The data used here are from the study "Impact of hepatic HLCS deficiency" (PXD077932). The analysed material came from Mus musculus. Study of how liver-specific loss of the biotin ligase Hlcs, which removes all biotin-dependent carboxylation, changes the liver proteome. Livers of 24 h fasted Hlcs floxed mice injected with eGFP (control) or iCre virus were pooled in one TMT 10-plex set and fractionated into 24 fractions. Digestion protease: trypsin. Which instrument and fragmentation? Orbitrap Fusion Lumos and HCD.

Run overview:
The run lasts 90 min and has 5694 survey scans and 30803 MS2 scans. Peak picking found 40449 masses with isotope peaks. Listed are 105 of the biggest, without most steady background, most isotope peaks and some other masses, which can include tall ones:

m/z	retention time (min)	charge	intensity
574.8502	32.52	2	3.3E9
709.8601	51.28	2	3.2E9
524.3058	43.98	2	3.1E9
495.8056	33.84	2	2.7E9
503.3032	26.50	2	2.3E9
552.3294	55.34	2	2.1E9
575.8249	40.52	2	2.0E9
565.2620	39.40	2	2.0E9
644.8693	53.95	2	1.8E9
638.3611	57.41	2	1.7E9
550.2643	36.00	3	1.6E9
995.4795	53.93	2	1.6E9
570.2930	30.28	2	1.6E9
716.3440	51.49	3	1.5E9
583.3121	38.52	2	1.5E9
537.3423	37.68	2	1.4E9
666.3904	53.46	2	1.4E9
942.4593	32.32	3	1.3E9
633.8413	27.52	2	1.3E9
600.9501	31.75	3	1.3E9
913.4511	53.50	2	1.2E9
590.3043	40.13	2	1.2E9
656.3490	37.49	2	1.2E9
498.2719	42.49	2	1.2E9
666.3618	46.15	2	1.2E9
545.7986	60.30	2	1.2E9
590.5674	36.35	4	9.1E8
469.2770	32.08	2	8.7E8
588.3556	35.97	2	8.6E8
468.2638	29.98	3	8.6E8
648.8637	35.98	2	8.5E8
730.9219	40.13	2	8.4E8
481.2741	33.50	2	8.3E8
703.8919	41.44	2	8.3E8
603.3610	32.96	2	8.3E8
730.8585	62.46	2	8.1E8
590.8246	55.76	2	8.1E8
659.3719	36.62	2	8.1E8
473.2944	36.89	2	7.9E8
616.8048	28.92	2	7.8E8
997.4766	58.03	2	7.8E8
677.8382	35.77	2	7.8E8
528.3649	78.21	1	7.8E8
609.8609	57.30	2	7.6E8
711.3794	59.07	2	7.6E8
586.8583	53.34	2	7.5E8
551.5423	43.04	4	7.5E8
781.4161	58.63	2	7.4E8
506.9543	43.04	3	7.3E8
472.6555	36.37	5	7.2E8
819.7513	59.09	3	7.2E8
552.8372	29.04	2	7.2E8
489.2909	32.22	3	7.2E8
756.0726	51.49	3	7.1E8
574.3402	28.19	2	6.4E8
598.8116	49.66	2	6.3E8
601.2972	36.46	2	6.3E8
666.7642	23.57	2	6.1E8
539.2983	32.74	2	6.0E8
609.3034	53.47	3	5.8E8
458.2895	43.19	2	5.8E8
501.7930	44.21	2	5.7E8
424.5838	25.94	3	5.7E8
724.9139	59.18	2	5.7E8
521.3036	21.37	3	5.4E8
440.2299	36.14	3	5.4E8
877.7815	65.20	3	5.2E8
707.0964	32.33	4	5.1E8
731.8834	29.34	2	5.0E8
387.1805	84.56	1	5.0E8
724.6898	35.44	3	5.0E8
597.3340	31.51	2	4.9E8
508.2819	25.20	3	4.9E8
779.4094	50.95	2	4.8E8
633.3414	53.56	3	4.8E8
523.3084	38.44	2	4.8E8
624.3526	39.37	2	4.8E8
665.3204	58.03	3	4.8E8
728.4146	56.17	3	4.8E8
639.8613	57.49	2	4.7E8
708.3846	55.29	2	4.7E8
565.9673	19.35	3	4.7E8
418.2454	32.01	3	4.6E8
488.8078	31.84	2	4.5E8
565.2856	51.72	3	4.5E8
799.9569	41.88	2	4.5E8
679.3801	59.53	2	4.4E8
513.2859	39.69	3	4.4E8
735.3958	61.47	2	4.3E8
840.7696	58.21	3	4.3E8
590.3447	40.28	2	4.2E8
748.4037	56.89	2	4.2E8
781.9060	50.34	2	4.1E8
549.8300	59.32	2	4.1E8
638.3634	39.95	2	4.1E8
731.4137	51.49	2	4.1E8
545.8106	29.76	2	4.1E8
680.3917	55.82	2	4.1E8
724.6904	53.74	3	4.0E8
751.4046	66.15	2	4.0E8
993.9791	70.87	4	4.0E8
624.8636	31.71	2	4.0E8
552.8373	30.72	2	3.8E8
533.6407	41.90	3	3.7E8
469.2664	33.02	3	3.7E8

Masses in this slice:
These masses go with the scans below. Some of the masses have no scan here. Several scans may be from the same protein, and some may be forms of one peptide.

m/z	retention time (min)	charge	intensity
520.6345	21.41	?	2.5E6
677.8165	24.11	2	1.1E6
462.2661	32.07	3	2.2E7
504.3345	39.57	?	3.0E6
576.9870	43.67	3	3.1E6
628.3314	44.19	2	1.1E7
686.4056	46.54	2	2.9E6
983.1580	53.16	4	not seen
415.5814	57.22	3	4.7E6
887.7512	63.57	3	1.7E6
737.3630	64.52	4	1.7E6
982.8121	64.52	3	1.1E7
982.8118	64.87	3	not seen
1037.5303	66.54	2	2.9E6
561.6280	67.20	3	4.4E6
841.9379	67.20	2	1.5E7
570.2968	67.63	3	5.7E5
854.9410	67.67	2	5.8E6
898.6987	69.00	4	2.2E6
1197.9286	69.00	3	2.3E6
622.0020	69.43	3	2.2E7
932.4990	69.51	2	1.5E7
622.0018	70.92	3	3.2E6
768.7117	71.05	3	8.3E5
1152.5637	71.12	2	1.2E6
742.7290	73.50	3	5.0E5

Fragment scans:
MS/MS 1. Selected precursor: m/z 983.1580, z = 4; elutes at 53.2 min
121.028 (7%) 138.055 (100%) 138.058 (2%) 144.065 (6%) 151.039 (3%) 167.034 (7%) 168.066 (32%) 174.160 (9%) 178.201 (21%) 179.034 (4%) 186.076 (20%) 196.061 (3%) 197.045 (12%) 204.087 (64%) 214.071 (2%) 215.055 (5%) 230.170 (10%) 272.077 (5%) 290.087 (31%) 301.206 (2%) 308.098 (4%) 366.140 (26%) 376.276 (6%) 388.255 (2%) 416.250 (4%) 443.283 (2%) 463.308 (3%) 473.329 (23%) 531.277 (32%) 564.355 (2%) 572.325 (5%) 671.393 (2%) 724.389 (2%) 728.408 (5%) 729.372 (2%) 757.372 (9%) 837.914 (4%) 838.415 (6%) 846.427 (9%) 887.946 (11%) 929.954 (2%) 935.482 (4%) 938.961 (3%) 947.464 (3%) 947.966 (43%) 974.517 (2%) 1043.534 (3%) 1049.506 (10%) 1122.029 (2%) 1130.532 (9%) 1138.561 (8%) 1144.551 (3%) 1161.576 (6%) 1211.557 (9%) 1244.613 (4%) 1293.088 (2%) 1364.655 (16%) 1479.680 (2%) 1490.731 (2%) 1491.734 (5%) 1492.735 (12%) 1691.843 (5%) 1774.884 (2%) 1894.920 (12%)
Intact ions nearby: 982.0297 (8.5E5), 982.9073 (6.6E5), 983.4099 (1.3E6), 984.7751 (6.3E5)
Interpretation: [TMT6plex]-WDPEPN[Glycan:HexNAc4Hex5NeuGc2]C[Carbamidomethyl]TSK[TMT6plex] picked at isotope +1 (90%)
Peak assignments:
138.055	ox HexNAc fragment
204.087	ox HexNAc
947.966	Y1^2
531.277	b2
168.066	ox HexNAc-2H2O
290.087	ox NeuGc-H2O
366.140	ox HexHexNAc
186.076	ox HexNAc-H2O
1894.920	Y1
230.170	whole tag
1049.506	Y2^2
846.427	Y0^2
757.372	b4
1130.532	Y3^2
1161.576	y8
144.065	ox HexNAc fragment
376.276	y1
1691.843	Y0
308.098	ox NeuGc
416.250	b1
935.482	y6
1144.551	y8-NH3
463.308	y2
724.389	y4
564.355	y3
729.372	a4
388.255	a1

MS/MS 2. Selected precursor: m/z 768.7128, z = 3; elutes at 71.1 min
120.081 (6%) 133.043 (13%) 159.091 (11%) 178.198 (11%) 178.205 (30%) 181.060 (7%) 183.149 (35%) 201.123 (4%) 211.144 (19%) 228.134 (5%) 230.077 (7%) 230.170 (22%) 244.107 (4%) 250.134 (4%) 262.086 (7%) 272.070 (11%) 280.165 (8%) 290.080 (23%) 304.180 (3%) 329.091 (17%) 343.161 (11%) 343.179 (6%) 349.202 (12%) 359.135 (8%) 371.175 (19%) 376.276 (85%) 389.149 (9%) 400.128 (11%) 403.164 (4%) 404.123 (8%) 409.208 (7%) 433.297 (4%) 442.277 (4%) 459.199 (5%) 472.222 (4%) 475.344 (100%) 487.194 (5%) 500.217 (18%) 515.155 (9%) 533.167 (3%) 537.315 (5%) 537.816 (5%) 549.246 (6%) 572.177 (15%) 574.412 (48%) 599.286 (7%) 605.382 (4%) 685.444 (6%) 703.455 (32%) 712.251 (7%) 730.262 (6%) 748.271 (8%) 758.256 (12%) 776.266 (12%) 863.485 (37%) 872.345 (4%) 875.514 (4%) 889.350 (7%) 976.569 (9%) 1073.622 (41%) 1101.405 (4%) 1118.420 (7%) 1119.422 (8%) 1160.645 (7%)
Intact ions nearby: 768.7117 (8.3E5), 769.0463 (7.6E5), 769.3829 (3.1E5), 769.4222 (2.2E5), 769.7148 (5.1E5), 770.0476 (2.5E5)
Interpretation: EC[Carbamidomethyl]GADGWINDIPLC[Carbamidomethyl]EVVK[TMT6plex] (99%)
Peak assignments:
475.344	y2
376.276	y1
574.412	y3
1073.622	y7
863.485	y5
183.149	int(IP-CO)
703.455	y4
290.080	b2
230.170	whole tag
371.175	int(PLC[Carbamidomethyl])
211.144	int(IP)
500.217	int(PLC[Carbamidomethyl]E)
329.091	b3-H2O
572.177	b6-H2O
133.043	imm(C(cam))
758.256	b7-H2O
776.266	b7
400.128	b4-H2O
343.161	int(IND)
272.070	b2-H2O
159.091	imm(W)
976.569	y6
515.155	b5-H2O
389.149	int(C[Carbamidomethyl]EV)
748.271	a7
1119.422	b10+i
404.123	int(C[Carbamidomethyl]GAD)
359.135	int(DGW)
262.086	a2
889.350	b8
230.077	int(ND)
1118.420	b10
599.286	int(PLC[Carbamidomethyl]EV)
685.444	y4-H2O
537.816	y7^2+i
228.134	int(IN)
537.315	y7^2
244.107	int(GW)
472.222	int(DGWI)
403.164	int(LC[Carbamidomethyl]E)
533.167	b5

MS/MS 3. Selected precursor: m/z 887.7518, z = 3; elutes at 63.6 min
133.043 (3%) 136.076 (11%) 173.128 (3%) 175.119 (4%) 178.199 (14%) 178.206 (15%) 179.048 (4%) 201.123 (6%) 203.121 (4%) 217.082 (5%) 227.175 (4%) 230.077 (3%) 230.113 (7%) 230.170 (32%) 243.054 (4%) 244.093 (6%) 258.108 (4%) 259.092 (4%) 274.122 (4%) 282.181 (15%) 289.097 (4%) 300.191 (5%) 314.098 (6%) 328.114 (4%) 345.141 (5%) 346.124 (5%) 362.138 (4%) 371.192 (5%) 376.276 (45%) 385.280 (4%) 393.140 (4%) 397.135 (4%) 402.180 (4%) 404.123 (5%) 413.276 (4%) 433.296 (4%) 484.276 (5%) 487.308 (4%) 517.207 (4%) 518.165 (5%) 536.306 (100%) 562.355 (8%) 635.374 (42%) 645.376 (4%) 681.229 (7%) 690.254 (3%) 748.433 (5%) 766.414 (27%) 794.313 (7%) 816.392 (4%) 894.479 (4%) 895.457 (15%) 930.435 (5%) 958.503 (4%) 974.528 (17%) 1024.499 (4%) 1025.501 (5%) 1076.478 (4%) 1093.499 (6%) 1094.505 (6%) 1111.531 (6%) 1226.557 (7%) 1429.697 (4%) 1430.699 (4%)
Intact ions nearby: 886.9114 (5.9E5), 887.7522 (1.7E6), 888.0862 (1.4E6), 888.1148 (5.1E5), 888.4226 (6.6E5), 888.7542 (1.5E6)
Interpretation: LSVLC[Carbamidomethyl]QDNYLTQDSEEMVC[Carbamidomethyl]K[TMT6plex] (99%)
Peak assignments:
536.306	y2
376.276	y1
635.374	y3
230.170	whole tag
766.414	y4
895.457	y5
282.181	b3-H2O
136.076	imm(Y)
1226.557	y8
230.113	int(TQ)
1094.505	y7-NH3
244.093	int(QD)
201.123	b2
1111.531	y7
1093.499	b9
404.123	int(C[Carbamidomethyl]QD)
300.191	b3
345.141	int(TQD)
930.435	b8
518.165	int(C[Carbamidomethyl]QDN)
217.082	int(SE)
1025.501	y6+i
346.124	int(SEE)
289.097	int(C[Carbamidomethyl]Q)
517.207	int(LC[Carbamidomethyl]QD)
413.276	b4
274.122	int(LC[Carbamidomethyl])
328.114	int(SEE-H2O)
1024.499	y6
1076.478	b9-NH3
259.092	int(EE)
402.180	int(LC[Carbamidomethyl]Q)
385.280	a4
816.392	b7
393.140	int(DNY)
173.128	a2
133.043	imm(C(cam))
230.077	int(DN)

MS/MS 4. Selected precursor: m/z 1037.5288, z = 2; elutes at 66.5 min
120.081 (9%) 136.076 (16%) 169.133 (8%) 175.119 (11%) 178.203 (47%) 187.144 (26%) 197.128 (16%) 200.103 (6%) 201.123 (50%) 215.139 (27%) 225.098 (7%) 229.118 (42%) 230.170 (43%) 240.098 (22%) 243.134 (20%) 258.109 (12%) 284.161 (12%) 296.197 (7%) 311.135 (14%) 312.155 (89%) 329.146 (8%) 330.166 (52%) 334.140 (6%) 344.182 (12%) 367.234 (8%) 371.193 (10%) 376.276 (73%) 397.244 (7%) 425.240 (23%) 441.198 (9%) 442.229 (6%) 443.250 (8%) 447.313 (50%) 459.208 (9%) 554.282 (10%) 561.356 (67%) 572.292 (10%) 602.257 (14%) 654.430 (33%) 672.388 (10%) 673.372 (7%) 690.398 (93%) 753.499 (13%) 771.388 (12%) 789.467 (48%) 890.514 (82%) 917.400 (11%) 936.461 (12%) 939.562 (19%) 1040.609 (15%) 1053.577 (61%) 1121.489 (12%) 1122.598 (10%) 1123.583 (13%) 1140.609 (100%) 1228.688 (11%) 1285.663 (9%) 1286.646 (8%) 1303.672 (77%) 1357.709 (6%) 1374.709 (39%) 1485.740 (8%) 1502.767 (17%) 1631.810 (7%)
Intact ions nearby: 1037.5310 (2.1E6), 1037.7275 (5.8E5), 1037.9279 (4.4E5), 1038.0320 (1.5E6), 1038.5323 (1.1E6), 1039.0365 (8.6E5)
Interpretation: unassigned

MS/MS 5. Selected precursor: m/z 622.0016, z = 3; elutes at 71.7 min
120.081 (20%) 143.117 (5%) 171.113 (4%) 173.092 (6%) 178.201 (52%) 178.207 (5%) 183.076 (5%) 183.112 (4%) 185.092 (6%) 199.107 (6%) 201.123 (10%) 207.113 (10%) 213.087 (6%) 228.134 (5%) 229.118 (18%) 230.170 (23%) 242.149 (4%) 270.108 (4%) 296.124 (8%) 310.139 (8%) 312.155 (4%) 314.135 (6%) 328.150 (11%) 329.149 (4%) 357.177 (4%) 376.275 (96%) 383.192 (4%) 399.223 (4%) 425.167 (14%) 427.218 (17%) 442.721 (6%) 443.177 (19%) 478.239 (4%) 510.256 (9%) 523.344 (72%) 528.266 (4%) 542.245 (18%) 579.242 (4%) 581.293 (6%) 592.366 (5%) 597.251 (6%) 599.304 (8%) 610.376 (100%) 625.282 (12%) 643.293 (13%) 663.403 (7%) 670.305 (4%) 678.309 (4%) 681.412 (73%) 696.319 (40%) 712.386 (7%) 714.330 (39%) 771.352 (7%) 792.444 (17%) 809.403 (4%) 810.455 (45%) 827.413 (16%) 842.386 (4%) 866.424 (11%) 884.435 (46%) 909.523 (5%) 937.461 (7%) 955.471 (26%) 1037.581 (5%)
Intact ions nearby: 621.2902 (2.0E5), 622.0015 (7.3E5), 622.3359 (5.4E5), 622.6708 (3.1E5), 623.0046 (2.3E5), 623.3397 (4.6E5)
Interpretation: DPTEVTAIGAVEASFK[TMT6plex] (98%)
Peak assignments:
610.376	y3
376.275	y1
681.412	y4
523.344	y2
884.435	b9
810.455	y5
696.319	b7-H2O
714.330	b7
955.471	b10
230.170	whole tag
120.081	imm(F)
443.177	b4
229.118	int(EV)
542.245	b5
792.444	y5-H2O
427.218	int(PTEV)
827.413	b8
425.167	b4-H2O
643.293	b6
625.282	b6-H2O
866.424	b9-H2O
328.150	int(PTE)
201.123	int(VT)
599.304	int(PTEVTA)
296.124	b3-H2O
310.139	int(PTE-H2O)
937.461	b10-H2O
663.403	y4-H2O
314.135	b3
185.092	a2
173.092	int(TA)
213.087	b2
199.107	int(PT)
592.366	y3-H2O
909.523	y6
143.117	int(IG-CO)
1037.581	y8
228.134	int(GAV)
171.113	int(IG)
528.266	int(PTEVT)
809.403	b8-H2O
242.149	int(AIG)
357.177	int(GAVE)
183.112	int(VT-H2O)

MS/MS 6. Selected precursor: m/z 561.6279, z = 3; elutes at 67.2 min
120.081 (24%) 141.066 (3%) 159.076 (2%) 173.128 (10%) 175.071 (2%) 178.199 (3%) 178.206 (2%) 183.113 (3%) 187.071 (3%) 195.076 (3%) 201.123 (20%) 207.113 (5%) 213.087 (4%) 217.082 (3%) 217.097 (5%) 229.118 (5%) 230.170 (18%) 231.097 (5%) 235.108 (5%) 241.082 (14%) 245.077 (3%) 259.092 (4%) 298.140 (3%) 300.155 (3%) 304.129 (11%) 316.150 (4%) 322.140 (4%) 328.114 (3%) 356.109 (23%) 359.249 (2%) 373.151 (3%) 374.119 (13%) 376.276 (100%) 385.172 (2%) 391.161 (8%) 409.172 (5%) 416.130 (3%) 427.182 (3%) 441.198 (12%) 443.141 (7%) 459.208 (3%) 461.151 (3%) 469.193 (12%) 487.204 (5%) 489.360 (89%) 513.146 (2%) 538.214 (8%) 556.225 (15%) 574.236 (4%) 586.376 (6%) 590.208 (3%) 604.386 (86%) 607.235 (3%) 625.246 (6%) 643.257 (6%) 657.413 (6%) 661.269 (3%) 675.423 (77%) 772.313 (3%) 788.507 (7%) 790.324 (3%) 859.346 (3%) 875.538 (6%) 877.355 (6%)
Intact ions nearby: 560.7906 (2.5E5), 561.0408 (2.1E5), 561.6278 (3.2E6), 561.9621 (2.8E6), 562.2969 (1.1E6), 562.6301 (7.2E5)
Interpretation: EEDLSSFSIADLK[TMT6plex] (99%)
Peak assignments:
376.276	y1
489.360	y2
604.386	y3
675.423	y4
120.081	imm(F)
356.109	b3-H2O
201.123	int(LS)
230.170	whole tag
556.225	b5-H2O
241.082	b2-H2O
374.119	b3
469.193	b4-H2O
304.129	int(SSF-H2O)
173.128	int(LS-CO)
788.507	y5
657.413	y4-H2O
875.538	y6
643.257	b6-H2O
586.376	y3-H2O
877.355	b8-H2O
231.097	a2
235.108	int(SF)
487.204	b4
207.113	int(SF-CO)
217.097	int(SF-H2O)
409.172	int(SSFS)
229.118	int(DL)
316.150	int(DLS)
322.140	int(SSF)
259.092	b2
574.236	b5
298.140	int(DLS-H2O)
187.071	int(AD)
790.324	b7-H2O
245.077	int(ED)
300.155	int(IAD)
661.269	b6
459.208	a4
183.113	int(LS-H2O)
217.082	int(ED-CO)
359.249	y1-NH3
159.076	int(AD-CO)
175.071	int(SS)

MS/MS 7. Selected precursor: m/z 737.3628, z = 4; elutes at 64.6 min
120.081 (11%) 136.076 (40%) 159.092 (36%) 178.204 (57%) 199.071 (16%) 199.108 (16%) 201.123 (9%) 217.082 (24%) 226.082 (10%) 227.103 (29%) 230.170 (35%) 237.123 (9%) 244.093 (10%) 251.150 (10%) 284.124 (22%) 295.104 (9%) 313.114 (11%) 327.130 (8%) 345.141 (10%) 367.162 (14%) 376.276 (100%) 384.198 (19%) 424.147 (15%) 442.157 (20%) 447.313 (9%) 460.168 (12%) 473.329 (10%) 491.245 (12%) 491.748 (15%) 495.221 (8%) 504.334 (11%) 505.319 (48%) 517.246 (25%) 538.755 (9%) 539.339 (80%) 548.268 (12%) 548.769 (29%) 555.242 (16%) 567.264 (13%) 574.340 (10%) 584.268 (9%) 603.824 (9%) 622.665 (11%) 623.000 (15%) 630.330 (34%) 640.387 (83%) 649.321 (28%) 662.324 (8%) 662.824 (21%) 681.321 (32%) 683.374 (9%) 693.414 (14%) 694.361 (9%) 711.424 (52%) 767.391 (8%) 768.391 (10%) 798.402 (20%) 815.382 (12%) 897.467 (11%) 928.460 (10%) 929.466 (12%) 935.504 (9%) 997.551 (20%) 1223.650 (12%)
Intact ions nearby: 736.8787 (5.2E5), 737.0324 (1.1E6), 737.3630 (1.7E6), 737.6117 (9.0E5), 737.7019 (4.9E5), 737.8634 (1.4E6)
Interpretation: ENSEILSGSWSEQLYPEGTQATYK[TMT6plex] (90%)
Peak assignments:
376.276	y1
640.387	y3
539.339	y2
711.424	y4
136.076	imm(Y)
159.092	imm(W)
230.170	whole tag
284.124	int(PEG)
442.157	b4-H2O
997.551	y7
555.242	b5-H2O
693.414	y4-H2O
1223.650	y9
460.168	b4
313.114	b3-H2O
244.093	b2
345.141	int(SEQ)
226.082	b2-H2O
584.268	int(PEGTQA)
327.130	int(SEQ-H2O)

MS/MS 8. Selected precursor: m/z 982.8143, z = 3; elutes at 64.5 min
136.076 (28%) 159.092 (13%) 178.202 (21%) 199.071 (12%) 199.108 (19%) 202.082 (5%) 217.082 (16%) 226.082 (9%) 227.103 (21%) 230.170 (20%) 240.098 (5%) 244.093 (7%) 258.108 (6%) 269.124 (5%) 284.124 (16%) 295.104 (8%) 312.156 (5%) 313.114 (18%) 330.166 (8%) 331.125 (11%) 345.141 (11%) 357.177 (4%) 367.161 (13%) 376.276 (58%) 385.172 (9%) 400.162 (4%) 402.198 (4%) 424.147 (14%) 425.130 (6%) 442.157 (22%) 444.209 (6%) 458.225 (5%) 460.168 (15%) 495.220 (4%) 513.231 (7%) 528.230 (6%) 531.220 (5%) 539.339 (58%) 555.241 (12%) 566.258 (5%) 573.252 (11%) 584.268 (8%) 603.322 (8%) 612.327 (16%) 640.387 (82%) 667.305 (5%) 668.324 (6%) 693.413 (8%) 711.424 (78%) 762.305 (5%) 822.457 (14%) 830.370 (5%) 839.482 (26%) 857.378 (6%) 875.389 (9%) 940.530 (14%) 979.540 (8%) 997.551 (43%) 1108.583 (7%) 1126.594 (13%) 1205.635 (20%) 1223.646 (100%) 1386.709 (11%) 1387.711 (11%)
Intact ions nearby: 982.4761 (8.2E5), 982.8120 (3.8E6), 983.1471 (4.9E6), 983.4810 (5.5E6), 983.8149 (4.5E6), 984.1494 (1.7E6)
The same neutral mass as scan 7, in a different charge state and at about the same time. Recurring here: that scan's b2, b4, y1, y2, y3, y4, y7 and y9.
Interpretation: ENSEILSGSWSEQLYPEGTQATYK[TMT6plex] (99%)
Peak assignments:
1223.646	y9
640.387	y3
711.424	y4
376.276	y1
539.339	y2
997.551	y7
136.076	imm(Y)
839.482	y5
442.157	b4-H2O
227.103	int(PE)
1205.635	y9-H2O
230.170	whole tag
199.108	int(PE-CO)
313.114	b3-H2O
217.082	int(SE)
284.124	int(PEG)
612.327	y9^2
460.168	b4
940.530	y6
822.457	y5-NH3
159.092	imm(W)
1126.594	y8
199.071	int(SE-H2O)
555.241	b5-H2O
1387.711	y10+i
1386.709	y10
573.252	b5
331.125	b3
345.141	int(SEQ)
385.172	int(PEGT)
226.082	b2-H2O
584.268	int(PEGTQA)
330.166	int(SEI)
693.413	y4-H2O
979.540	y7-H2O
603.322	y9-H2O^2
244.093	b2
1108.583	y8-H2O
513.231	int(PEGTQ)
444.209	int(NSEI)
668.324	b6-H2O
258.108	int(EQ)
312.156	int(SEI-H2O)
240.098	int(EQ-H2O)
458.225	int(SEQL)
202.082	int(NS)
531.220	int(WSEQ)
402.198	int(TQAT)

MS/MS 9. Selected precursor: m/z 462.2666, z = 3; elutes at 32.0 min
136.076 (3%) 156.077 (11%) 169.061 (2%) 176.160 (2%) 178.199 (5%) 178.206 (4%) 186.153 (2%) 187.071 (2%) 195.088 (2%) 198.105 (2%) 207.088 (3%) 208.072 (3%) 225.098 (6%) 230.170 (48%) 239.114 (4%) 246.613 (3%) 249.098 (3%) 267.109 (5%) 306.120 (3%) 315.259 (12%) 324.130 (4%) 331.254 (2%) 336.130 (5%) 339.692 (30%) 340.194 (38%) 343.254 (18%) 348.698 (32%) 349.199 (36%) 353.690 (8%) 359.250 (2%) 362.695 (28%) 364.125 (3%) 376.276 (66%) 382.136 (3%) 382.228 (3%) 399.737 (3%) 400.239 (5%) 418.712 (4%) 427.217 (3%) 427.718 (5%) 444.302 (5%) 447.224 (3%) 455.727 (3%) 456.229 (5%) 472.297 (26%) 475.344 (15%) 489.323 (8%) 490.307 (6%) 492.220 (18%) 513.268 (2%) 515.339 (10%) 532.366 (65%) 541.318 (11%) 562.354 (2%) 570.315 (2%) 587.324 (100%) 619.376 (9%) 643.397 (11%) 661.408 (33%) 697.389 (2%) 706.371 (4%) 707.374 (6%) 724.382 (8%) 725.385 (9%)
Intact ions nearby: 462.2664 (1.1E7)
Interpretation: [TMT6plex]-IEN[Deamidated]HEGVK[TMT6plex] (99%)
Peak assignments:
587.324	b3
376.276	y1
532.366	y3
230.170	whole tag
661.408	y4
362.695	b4^2
472.297	b2
343.254	b1
475.344	y2
315.259	a1
643.397	y4-H2O
515.339	y3-NH3
353.690	b4-H2O^2
724.382	b4
267.109	int(HE)
444.302	a2
706.371	b4-H2O
324.130	int(HEG)
239.114	int(HE-CO)
455.727	b6^2
364.125	int(EN[Deamidated]H-H2O)
427.217	b5^2
399.737	y5^2
249.098	int(HE-H2O)
382.136	int(EN[Deamidated]H)
306.120	int(HEG-H2O)
359.250	y1-NH3
169.061	int(EG-H2O)
187.071	int(EG)

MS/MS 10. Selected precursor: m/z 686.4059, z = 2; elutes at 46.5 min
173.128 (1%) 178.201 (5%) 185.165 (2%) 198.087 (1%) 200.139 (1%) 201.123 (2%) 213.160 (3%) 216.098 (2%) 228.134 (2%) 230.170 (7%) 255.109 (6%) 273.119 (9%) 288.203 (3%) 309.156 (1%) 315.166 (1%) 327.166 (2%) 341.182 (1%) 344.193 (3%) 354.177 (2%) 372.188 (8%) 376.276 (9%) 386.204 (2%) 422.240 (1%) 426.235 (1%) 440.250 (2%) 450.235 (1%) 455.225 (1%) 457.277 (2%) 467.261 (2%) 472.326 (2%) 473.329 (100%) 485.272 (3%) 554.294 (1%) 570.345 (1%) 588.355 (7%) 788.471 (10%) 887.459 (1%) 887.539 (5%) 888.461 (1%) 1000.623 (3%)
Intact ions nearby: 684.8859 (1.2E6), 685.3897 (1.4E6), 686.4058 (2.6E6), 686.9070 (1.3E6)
Interpretation: GSQVLVTVDPK[TMT6plex] (99%)
Peak assignments:
473.329	y2
788.471	y5
273.119	b3
376.276	y1
372.188	b4
230.170	whole tag
588.355	y3
255.109	b3-H2O
887.539	y6
1000.623	y7
485.272	b5
213.160	int(VL)
344.193	a4
185.165	int(VL-CO)
457.277	a5
216.098	int(SQ)
354.177	b4-H2O
201.123	int(VT)
467.261	b5-H2O
228.134	int(QV)
198.087	int(SQ-H2O)
200.139	int(QV-CO)
570.345	y3-H2O
173.128	int(VT-CO)
315.166	int(SQV)

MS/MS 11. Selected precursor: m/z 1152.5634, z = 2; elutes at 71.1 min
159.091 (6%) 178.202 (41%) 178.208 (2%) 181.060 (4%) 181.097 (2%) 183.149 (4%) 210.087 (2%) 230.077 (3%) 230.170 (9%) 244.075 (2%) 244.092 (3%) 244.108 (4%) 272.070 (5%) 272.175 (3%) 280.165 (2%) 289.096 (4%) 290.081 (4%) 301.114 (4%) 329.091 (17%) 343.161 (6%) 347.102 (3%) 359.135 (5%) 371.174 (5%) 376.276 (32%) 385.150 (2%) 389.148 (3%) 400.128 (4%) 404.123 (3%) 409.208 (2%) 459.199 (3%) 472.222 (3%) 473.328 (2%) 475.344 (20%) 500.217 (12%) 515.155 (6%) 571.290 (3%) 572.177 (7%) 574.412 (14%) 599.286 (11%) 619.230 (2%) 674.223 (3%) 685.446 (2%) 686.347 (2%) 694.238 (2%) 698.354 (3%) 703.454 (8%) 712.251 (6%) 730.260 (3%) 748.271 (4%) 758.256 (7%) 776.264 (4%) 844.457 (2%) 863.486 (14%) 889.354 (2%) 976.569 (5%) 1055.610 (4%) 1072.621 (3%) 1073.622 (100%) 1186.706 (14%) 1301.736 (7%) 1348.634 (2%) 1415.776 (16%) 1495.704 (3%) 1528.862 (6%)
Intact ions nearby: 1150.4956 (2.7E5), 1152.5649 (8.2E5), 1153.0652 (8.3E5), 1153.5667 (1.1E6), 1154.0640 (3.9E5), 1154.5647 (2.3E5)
The same neutral mass as scan 2, in a different charge state and at about the same time. The peaks in common include scan 2's b8, y1, y2, y3, y4, y5, y6 and y7.
Interpretation: EC[Carbamidomethyl]GADGWINDIPLC[Carbamidomethyl]EVVK[TMT6plex] (99%)
Peak assignments:
1073.622	y7
376.276	y1
475.344	y2
329.091	b3-H2O
1415.776	y10
1186.706	y8
574.412	y3
863.486	y5
500.217	int(PLC[Carbamidomethyl]E)
599.286	int(PLC[Carbamidomethyl]EV)
230.170	whole tag
703.454	y4
758.256	b7-H2O
572.177	b6-H2O
1301.736	y9
159.091	imm(W)
343.161	int(IND)
515.155	b5-H2O
1528.862	y11
976.569	y6
272.070	b2-H2O
371.174	int(PLC[Carbamidomethyl])
359.135	int(DGW)
400.128	b4-H2O
244.108	int(GW)
290.081	b2
301.114	int(GADG)
776.264	b7
748.271	a7
1055.610	y7-H2O
289.096	int(C[Carbamidomethyl]GA)
244.092	int(GAD)
404.123	int(C[Carbamidomethyl]GAD)
472.222	int(DGWI)
347.102	b3
698.354	int(PLC[Carbamidomethyl]EVV)
389.148	int(C[Carbamidomethyl]EV)
230.077	int(ND)
889.354	b8
685.446	y4-H2O

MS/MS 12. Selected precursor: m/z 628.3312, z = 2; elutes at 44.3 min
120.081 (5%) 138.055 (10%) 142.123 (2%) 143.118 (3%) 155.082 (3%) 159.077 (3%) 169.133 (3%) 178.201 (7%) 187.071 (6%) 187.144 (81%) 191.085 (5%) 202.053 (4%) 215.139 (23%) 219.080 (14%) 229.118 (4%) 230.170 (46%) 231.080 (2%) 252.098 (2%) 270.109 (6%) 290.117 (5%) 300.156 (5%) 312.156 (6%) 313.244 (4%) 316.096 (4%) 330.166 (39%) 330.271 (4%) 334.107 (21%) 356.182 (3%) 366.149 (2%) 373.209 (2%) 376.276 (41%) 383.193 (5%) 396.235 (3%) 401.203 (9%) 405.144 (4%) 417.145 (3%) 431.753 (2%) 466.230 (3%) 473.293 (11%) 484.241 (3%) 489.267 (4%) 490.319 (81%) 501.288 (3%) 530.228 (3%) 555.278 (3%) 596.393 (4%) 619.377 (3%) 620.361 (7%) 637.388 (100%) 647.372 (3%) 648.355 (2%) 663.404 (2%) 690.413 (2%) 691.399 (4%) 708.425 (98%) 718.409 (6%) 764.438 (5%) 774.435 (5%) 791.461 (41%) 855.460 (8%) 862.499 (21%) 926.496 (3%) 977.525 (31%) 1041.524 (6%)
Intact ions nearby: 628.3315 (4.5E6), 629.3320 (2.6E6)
Interpretation: TLDAM[Oxidation]AFNK[TMT6plex] (99%)
Peak assignments:
637.388	y3
708.425	y4
490.319	y2
187.144	a2
230.170	whole tag
791.461	y5-CH4SO
376.276	y1
330.166	b3
977.525	y7-CH4SO
215.139	b2
334.107	int(DAM[Oxidation])
862.499	y6-CH4SO
219.080	int(AM[Oxidation])
473.293	y2-NH3
401.203	b4
855.460	y5
620.361	y3-NH3
312.156	b3-H2O
1041.524	y7
187.071	int(DA)
290.117	int(AM[Oxidation]A)
191.085	int(AM[Oxidation]-CO)
120.081	imm(F)
300.156	int(LDA)
383.193	b4-H2O
691.399	y4-NH3
229.118	int(LD)
405.144	int(DAM[Oxidation]A)
484.241	b5-CH4SO
926.496	y6
619.377	y3-H2O
159.077	int(DA-CO)
555.278	b6-CH4SO
530.228	b5-H2O
373.209	a4
690.413	y4-H2O
366.149	int(M[Oxidation]AF)

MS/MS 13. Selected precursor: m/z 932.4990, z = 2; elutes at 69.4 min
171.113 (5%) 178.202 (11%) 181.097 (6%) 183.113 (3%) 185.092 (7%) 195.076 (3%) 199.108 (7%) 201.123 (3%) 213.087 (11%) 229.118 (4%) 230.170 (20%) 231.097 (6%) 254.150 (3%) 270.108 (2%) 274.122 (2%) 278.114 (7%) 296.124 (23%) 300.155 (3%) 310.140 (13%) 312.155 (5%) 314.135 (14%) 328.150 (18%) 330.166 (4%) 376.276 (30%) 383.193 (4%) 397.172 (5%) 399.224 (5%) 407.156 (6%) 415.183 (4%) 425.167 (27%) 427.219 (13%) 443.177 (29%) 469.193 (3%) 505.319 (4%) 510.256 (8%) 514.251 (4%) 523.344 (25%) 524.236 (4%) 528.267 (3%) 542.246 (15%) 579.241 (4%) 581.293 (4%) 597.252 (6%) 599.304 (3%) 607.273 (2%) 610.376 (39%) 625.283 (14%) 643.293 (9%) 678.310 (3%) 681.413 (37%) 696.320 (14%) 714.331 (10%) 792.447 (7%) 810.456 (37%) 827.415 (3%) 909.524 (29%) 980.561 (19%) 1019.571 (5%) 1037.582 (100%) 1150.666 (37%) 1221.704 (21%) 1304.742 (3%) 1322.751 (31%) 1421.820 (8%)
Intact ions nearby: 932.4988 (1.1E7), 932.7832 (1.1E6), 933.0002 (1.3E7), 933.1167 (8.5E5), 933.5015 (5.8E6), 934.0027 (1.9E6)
Same neutral mass as scan 5, in a different charge state, but 2 min earlier. The peaks in common include that scan's b8, y1, y2, y3, y4, y5, y6 and y8.
Interpretation: DPTEVTAIGAVEASFK[TMT6plex] (99%)
Peak assignments:
1037.582	y8
610.376	y3
1150.666	y9
681.413	y4
810.456	y5
1322.751	y11
376.276	y1
443.177	b4
909.524	y6
425.167	b4-H2O
523.344	y2
296.124	b3-H2O
1221.704	y10
230.170	whole tag
980.561	y7
328.150	int(PTE)
542.246	b5
696.320	b7-H2O
314.135	b3
625.283	b6-H2O
427.219	int(PTEV)
310.140	int(PTE-H2O)
213.087	b2
714.331	b7
643.293	b6
1421.820	y12
199.108	int(PT)
185.092	a2
792.447	y5-H2O
231.097	int(TE)
181.097	int(PT-H2O)
1019.571	y8-H2O
312.155	int(TEV-H2O)
171.113	int(IG)
514.251	a5
415.183	a4
524.236	b5-H2O
330.166	int(TEV)
229.118	int(EV)
599.304	int(PTEVTA)
300.155	int(AVE)
201.123	int(VT)
528.267	int(PTEVT)
195.076	b2-H2O
183.113	int(VT-H2O)
1304.742	y11-H2O
827.415	b8

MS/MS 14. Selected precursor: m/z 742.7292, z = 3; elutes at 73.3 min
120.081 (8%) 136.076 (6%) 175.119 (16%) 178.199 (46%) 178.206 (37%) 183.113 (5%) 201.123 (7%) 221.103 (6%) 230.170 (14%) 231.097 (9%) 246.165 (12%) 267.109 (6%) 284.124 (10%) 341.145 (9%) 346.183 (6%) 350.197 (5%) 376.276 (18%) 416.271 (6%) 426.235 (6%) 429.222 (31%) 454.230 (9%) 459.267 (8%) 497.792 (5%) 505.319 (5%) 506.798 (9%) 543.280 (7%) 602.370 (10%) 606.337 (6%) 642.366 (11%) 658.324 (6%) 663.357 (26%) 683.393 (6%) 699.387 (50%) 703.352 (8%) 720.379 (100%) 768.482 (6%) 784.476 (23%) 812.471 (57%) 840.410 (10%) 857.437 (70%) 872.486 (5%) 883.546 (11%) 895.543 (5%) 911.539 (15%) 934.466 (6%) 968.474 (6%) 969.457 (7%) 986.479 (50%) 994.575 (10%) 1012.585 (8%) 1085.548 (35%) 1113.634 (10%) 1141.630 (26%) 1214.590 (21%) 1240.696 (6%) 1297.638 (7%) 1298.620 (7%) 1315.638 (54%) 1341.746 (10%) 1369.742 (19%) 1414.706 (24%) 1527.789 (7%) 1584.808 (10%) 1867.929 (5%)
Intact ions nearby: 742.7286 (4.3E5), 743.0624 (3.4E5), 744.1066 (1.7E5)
Interpretation: not identified

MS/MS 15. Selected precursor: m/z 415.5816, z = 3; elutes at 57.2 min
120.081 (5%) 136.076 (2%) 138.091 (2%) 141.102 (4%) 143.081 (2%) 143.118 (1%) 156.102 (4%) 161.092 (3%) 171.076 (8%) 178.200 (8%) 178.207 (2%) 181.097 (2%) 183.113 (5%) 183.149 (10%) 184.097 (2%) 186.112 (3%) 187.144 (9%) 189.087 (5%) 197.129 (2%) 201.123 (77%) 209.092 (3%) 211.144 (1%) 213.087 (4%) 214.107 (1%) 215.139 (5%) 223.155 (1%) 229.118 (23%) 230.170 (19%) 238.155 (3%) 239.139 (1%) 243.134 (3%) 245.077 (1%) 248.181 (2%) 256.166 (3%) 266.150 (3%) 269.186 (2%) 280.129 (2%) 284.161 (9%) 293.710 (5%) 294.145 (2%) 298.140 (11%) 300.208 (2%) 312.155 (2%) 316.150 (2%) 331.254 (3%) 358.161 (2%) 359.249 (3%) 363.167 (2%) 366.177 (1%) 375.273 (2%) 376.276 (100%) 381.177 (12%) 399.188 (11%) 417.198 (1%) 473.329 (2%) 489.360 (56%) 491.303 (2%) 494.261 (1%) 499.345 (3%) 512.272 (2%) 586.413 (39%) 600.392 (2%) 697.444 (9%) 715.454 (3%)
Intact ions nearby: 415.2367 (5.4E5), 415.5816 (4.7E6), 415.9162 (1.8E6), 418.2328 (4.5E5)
Interpretation: DLSTIEPLK[TMT6plex] (50%); or DISTLEPLK[TMT6plex] (50%)
Mass alone cannot separate the I and L versions.
Peak assignments (best match):
376.276	y1
201.123	a2
489.360	y2
586.413	y3
229.118	b2
230.170	whole tag
298.140	b3-H2O
399.188	b4-H2O
183.149	int(PL-CO)
187.144	int(TI-CO)
697.444	y4-H2O
171.076	int(ST-H2O)
293.710	y3^2
215.139	int(TI)
189.087	int(ST)
243.134	int(IE)
715.454	y4
161.092	int(ST-CO)
359.249	y1-NH3
197.129	int(TI-H2O)
316.150	b3
512.272	b5-H2O
417.198	b4
211.144	int(PL)

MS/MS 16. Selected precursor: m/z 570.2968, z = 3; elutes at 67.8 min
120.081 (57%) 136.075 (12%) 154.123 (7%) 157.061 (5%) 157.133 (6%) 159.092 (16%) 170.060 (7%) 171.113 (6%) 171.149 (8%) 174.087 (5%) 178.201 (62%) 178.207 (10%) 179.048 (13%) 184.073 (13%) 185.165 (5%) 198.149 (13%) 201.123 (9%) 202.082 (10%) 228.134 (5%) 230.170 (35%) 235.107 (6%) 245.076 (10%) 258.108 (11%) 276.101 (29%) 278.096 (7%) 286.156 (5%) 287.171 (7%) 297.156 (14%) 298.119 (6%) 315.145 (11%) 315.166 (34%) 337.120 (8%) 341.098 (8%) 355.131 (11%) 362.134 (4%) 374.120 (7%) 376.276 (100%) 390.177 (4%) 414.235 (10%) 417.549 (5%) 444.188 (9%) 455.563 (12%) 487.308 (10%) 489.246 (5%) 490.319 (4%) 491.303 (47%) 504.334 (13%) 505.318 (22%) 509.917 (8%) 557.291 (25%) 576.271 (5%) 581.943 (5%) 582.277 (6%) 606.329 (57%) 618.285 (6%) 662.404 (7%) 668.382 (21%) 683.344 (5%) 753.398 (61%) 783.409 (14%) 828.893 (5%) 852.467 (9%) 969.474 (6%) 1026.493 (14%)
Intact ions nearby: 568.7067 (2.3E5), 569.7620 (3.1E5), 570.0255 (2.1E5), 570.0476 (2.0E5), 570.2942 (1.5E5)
Interpretation: NSIVWQEVFDDK[TMT6plex] (99%)
Peak assignments:
376.276	y1
753.398	y4
120.081	imm(F)
606.329	y3
491.303	y2
230.170	whole tag
315.166	b3
159.092	imm(W)
297.156	b3-H2O
184.073	b2-H2O
315.145	int(WQ)
258.108	int(QE)
414.235	b4
202.082	b2
852.467	y5
201.123	int(SI)
444.188	int(WQE)
287.171	a3
174.087	a2
286.156	int(VW)

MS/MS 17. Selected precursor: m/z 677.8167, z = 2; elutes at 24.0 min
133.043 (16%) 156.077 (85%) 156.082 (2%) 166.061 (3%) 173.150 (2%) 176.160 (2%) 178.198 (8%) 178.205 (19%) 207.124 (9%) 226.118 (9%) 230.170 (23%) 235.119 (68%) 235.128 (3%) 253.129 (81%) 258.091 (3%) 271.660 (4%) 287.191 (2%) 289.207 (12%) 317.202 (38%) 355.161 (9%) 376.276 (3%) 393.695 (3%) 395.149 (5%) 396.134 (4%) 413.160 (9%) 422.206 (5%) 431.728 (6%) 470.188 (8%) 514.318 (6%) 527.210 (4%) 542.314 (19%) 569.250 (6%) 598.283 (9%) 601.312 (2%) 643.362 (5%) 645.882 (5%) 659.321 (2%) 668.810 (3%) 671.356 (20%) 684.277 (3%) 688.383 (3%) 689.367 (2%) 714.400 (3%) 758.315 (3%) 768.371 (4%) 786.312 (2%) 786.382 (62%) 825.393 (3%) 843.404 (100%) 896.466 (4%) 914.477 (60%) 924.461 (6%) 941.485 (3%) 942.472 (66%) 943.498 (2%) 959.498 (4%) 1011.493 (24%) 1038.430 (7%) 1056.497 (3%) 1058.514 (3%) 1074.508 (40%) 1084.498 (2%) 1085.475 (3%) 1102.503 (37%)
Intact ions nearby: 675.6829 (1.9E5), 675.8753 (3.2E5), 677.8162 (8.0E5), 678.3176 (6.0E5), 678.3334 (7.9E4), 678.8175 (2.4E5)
Interpretation: [TMT6plex]-SPQEDGVC[Carbamidomethyl]PH (99%)
Peak assignments:
843.404	b6
156.077	y1
253.129	y2
235.119	y2-H2O
942.472	b7
786.382	b5
914.477	a7
1074.508	a8
317.202	b1
1102.503	b8
230.170	whole tag
671.356	b4
542.314	b3
133.043	imm(C(cam))
289.207	a1
413.160	y3
226.118	int(PQ)
355.161	int(PQE)
470.188	int(PQED)
1038.430	y9
514.318	a3
924.461	b7-H2O
569.250	y5
643.362	a4
395.149	y3-H2O
768.371	b5-H2O
527.210	int(PQEDG)
825.393	b6-H2O
668.810	parent-H2O^2
1085.475	b8-NH3
684.277	y6
258.091	int(C[Carbamidomethyl]P)
1084.498	b8-H2O

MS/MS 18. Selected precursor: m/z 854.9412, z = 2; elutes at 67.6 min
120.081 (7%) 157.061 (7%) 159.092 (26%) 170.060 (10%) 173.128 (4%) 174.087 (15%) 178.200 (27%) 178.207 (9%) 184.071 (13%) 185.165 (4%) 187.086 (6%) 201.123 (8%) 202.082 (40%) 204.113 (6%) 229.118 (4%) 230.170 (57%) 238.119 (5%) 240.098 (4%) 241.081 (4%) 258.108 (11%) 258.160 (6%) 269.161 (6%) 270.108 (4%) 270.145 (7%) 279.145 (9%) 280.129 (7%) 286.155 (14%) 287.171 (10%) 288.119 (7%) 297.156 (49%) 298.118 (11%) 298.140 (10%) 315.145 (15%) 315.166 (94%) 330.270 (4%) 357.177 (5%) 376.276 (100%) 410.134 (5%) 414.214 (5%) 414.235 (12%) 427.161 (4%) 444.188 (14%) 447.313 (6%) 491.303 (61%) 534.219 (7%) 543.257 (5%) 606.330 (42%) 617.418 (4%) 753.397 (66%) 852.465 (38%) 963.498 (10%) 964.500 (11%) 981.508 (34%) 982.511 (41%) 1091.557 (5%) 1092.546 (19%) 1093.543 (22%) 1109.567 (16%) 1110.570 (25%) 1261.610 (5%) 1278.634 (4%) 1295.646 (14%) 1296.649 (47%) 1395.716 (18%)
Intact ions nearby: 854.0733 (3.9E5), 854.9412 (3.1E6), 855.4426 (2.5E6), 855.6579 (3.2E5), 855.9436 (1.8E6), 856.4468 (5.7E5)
The same neutral mass as scan 16, at another charge and at about the same time. Recurring here: scan 16's b2, b3, b4, y1, y2, y3, y4 and y5.
Interpretation: NSIVWQEVFDDK[TMT6plex] (99%)
Peak assignments:
376.276	y1
315.166	b3
753.397	y4
491.303	y2
230.170	whole tag
297.156	b3-H2O
606.330	y3
982.511	y6+i
202.082	b2
852.465	y5
981.508	y6
159.092	imm(W)
1093.543	y7-NH3+i
1092.546	y7-NH3
1109.567	y7
174.087	a2
315.145	int(WQ)
1295.646	y8
444.188	int(WQE)
286.155	int(VW)
184.071	b2-H2O
414.235	b4
258.108	int(QE)
964.500	y6-H2O+i
963.498	y6-H2O
287.171	a3
298.140	b3-NH3
201.123	int(SI)
120.081	imm(F)
258.160	int(VW-CO)
1091.557	y7-H2O
543.257	int(VWQE)
357.177	int(QEV)
414.214	int(VWQ)
173.128	int(SI-CO)
240.098	int(QE-H2O)
229.118	int(EV)

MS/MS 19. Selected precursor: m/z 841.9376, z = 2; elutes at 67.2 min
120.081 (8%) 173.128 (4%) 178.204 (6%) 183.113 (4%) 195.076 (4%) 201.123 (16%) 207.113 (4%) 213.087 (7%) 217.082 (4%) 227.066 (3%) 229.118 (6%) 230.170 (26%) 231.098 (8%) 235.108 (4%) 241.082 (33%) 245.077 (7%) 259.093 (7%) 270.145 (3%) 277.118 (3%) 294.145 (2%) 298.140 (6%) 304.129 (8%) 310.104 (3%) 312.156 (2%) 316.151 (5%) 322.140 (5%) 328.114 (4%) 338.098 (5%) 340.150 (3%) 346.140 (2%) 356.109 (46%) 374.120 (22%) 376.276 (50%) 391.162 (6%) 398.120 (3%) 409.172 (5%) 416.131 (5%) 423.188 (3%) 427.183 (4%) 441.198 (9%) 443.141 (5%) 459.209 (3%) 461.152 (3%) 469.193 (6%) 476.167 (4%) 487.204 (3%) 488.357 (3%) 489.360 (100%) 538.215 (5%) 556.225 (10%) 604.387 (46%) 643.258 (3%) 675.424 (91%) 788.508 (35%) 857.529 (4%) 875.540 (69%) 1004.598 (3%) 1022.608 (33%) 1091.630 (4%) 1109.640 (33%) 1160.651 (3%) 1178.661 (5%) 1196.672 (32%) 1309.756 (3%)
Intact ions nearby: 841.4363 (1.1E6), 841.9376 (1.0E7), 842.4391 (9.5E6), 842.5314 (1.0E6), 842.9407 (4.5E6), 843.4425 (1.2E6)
The same neutral mass as scan 6, in a different charge state and at about the same time. The peaks in common include scan 6's b3, b4, y1, y2, y3, y4, y5 and y6.
Interpretation: EEDLSSFSIADLK[TMT6plex] (99%)
Peak assignments:
489.360	y2
675.424	y4
875.540	y6
376.276	y1
356.109	b3-H2O
604.387	y3
788.508	y5
1022.608	y7
241.082	b2-H2O
1109.640	y8
1196.672	y9
230.170	whole tag
374.120	b3
201.123	int(LS)
556.225	b5-H2O
120.081	imm(F)
304.129	int(SSF-H2O)
231.098	a2
259.093	b2
245.077	int(ED)
229.118	int(DL)
469.193	b4-H2O
298.140	int(DLS-H2O)
316.151	int(DLS)
1178.661	y9-H2O
322.140	int(SSF)
409.172	int(SSFS)
1091.630	y8-H2O
857.529	y6-H2O
217.082	int(ED-CO)
235.108	int(SF)
207.113	int(SF-CO)
183.113	int(LS-H2O)
173.128	int(LS-CO)
459.209	a4
1004.598	y7-H2O
487.204	b4
643.258	b6-H2O
1309.756	y10
227.066	int(ED-H2O)

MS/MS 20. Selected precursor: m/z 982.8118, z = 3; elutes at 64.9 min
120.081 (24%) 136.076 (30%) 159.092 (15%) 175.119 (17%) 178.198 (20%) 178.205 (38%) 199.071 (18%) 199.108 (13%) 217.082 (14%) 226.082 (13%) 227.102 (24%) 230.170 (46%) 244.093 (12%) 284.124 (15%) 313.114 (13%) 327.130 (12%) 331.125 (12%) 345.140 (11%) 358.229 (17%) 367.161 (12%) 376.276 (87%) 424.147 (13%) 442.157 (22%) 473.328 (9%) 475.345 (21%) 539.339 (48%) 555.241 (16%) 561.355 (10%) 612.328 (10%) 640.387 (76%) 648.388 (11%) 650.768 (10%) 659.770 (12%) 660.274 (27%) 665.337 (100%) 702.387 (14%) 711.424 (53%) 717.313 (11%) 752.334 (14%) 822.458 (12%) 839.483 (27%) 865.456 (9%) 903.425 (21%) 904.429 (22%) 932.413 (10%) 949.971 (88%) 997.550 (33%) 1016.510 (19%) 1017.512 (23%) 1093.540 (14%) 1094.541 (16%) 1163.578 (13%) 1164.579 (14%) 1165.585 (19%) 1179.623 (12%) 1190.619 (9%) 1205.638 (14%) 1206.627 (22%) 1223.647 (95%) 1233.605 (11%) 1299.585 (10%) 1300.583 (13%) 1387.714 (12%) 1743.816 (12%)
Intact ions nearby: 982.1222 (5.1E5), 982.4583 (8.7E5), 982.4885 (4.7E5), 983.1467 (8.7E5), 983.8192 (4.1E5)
Same precursor as scan 8 and at about the same time. The peaks in common include that scan's y1, y2, y3, y4, y5, y7, y9 and y9^2.
Interpretation: ENSEILSGSWSEQLYPEGTQATYK[TMT6plex] (90%)
Peak assignments:
1223.647	y9
376.276	y1
640.387	y3
711.424	y4
539.339	y2
230.170	whole tag
997.550	y7
136.076	imm(Y)
839.483	y5
227.102	int(PE)
442.157	b4-H2O
1206.627	y9-NH3
199.071	int(SE-H2O)
555.241	b5-H2O
159.092	imm(W)
284.124	int(PEG)
1205.638	y9-H2O
217.082	int(SE)
313.114	b3-H2O
199.108	int(PE-CO)
226.082	b2-H2O
244.093	b2
331.125	b3
822.458	y5-NH3
327.130	int(SEQ-H2O)
345.140	int(SEQ)
612.328	y9^2

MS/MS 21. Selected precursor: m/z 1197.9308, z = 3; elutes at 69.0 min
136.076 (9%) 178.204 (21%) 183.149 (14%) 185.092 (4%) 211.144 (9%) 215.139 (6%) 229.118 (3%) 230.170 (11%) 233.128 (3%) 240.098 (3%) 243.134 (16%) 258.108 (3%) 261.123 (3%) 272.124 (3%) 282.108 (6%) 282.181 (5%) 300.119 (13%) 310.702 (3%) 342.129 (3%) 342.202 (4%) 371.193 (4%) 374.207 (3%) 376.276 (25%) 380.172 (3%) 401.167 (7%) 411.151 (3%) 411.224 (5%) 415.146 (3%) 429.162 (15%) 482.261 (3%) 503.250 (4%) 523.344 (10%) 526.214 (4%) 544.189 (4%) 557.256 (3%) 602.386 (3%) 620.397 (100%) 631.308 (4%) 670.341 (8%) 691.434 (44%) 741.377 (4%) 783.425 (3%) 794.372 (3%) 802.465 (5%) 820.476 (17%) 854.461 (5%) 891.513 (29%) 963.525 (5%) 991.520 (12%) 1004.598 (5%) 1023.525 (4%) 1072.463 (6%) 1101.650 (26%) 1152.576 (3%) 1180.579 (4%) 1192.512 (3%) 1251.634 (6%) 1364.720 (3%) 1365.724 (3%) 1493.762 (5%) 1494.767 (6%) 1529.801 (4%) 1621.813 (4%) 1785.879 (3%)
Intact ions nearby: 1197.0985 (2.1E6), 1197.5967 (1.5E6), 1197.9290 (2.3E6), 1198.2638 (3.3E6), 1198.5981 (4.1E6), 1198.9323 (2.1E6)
Interpretation: IEVEQALAHPYLEQYYDPSDEPIAEAPFK[TMT6plex] (99%)
Peak assignments:
620.397	y3
691.434	y4
891.513	y6
1101.650	y8
376.276	y1
820.476	y5
243.134	b2
429.162	int(PSDE)
183.149	int(PI-CO)
300.119	int(DPS)
991.520	b9
230.170	whole tag
523.344	y2
136.076	imm(Y)
211.144	int(PI)
670.341	b6
282.108	int(DPS-H2O)
215.139	a2
1494.767	b13+i
1251.634	b11
282.181	int(PIA)
854.461	b8
802.465	y5-H2O
411.224	int(EPIA)
1004.598	y7
963.525	a9
1493.762	b13
503.250	int(PYLE)
1529.801	y12
185.092	int(PS)
526.214	int(PSDEP)
1621.813	b14
631.308	int(PYLEQ)
371.193	int(LEQ)
342.202	b3
258.108	int(EQ)
1365.724	b12+i
240.098	int(EQ-H2O)
374.207	int(PYL)
783.425	b7
1364.720	b12
261.123	int(PY)
415.146	int(DPSD)
272.124	int(AEA)
602.386	y3-H2O
233.128	int(PY-CO)
310.702	y3^2
342.129	int(DEP)
794.372	int(PYLEQY)
229.118	int(EV)
482.261	int(PIAEA)

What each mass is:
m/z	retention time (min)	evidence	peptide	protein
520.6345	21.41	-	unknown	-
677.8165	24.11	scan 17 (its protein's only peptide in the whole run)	[TMT6plex]-SPQEDGVC[Carbamidomethyl]PH	Snx8 (rests on one peptide)
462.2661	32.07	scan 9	[TMT6plex]-IEN[Deamidated]HEGVK[TMT6plex]	Pklr
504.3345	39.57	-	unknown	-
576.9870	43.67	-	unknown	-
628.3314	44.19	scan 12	TLDAM[Oxidation]AFNK[TMT6plex]	Hexb
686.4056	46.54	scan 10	GSQVLVTVDPK[TMT6plex]	Pklr
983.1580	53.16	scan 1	[TMT6plex]-WDPEPN[Glycan:HexNAc4Hex5NeuGc2]C[Carbamidomethyl]TSK[TMT6plex] picked at isotope +1	Cfh
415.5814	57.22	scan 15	DLSTIEPLK[TMT6plex] (I or L uncertain)	Anp32a (or a close relative)
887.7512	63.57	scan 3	LSVLC[Carbamidomethyl]QDNYLTQDSEEMVC[Carbamidomethyl]K[TMT6plex]	Cfh
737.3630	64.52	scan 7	ENSEILSGSWSEQLYPEGTQATYK[TMT6plex]	Cfh
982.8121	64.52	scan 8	ENSEILSGSWSEQLYPEGTQATYK[TMT6plex]	Cfh
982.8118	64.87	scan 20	ENSEILSGSWSEQLYPEGTQATYK[TMT6plex]	Cfh
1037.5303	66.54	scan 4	unknown	-
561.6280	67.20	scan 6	EEDLSSFSIADLK[TMT6plex]	Lta4h
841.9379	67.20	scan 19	EEDLSSFSIADLK[TMT6plex]	Lta4h
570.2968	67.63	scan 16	NSIVWQEVFDDK[TMT6plex]	Hexb
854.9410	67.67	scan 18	NSIVWQEVFDDK[TMT6plex]	Hexb
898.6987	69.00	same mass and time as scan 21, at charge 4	IEVEQALAHPYLEQYYDPSDEPIAEAPFK[TMT6plex]	Mapk1
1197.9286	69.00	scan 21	IEVEQALAHPYLEQYYDPSDEPIAEAPFK[TMT6plex]	Mapk1
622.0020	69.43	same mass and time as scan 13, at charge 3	DPTEVTAIGAVEASFK[TMT6plex]	Pklr
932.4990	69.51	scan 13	DPTEVTAIGAVEASFK[TMT6plex]	Pklr
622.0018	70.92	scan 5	DPTEVTAIGAVEASFK[TMT6plex]	Pklr
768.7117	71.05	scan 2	EC[Carbamidomethyl]GADGWINDIPLC[Carbamidomethyl]EVVK[TMT6plex]	Cfh
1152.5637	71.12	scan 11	EC[Carbamidomethyl]GADGWINDIPLC[Carbamidomethyl]EVVK[TMT6plex]	Cfh
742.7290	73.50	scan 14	unknown	-

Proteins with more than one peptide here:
- Scans 1, 2, 3, 7, 8, 11 and 20: 4 peptides of Complement factor H (Cfh, P06909). These scans cover residues 28-51, 128-145, 796-805 and 832-851 of its 1234 residues.
- Scans 5, 9, 10 and 13: 3 peptides of Pyruvate kinase PKLR (Pklr, P53657). These scans cover residues 180-190, 314-321 and 450-465 of its 574 residues.
- Scans 12, 16 and 18: 2 peptides of Beta-hexosaminidase subunit beta (Hexb, P20060). These scans cover residues 201-209 and 380-391 of its 536 residues.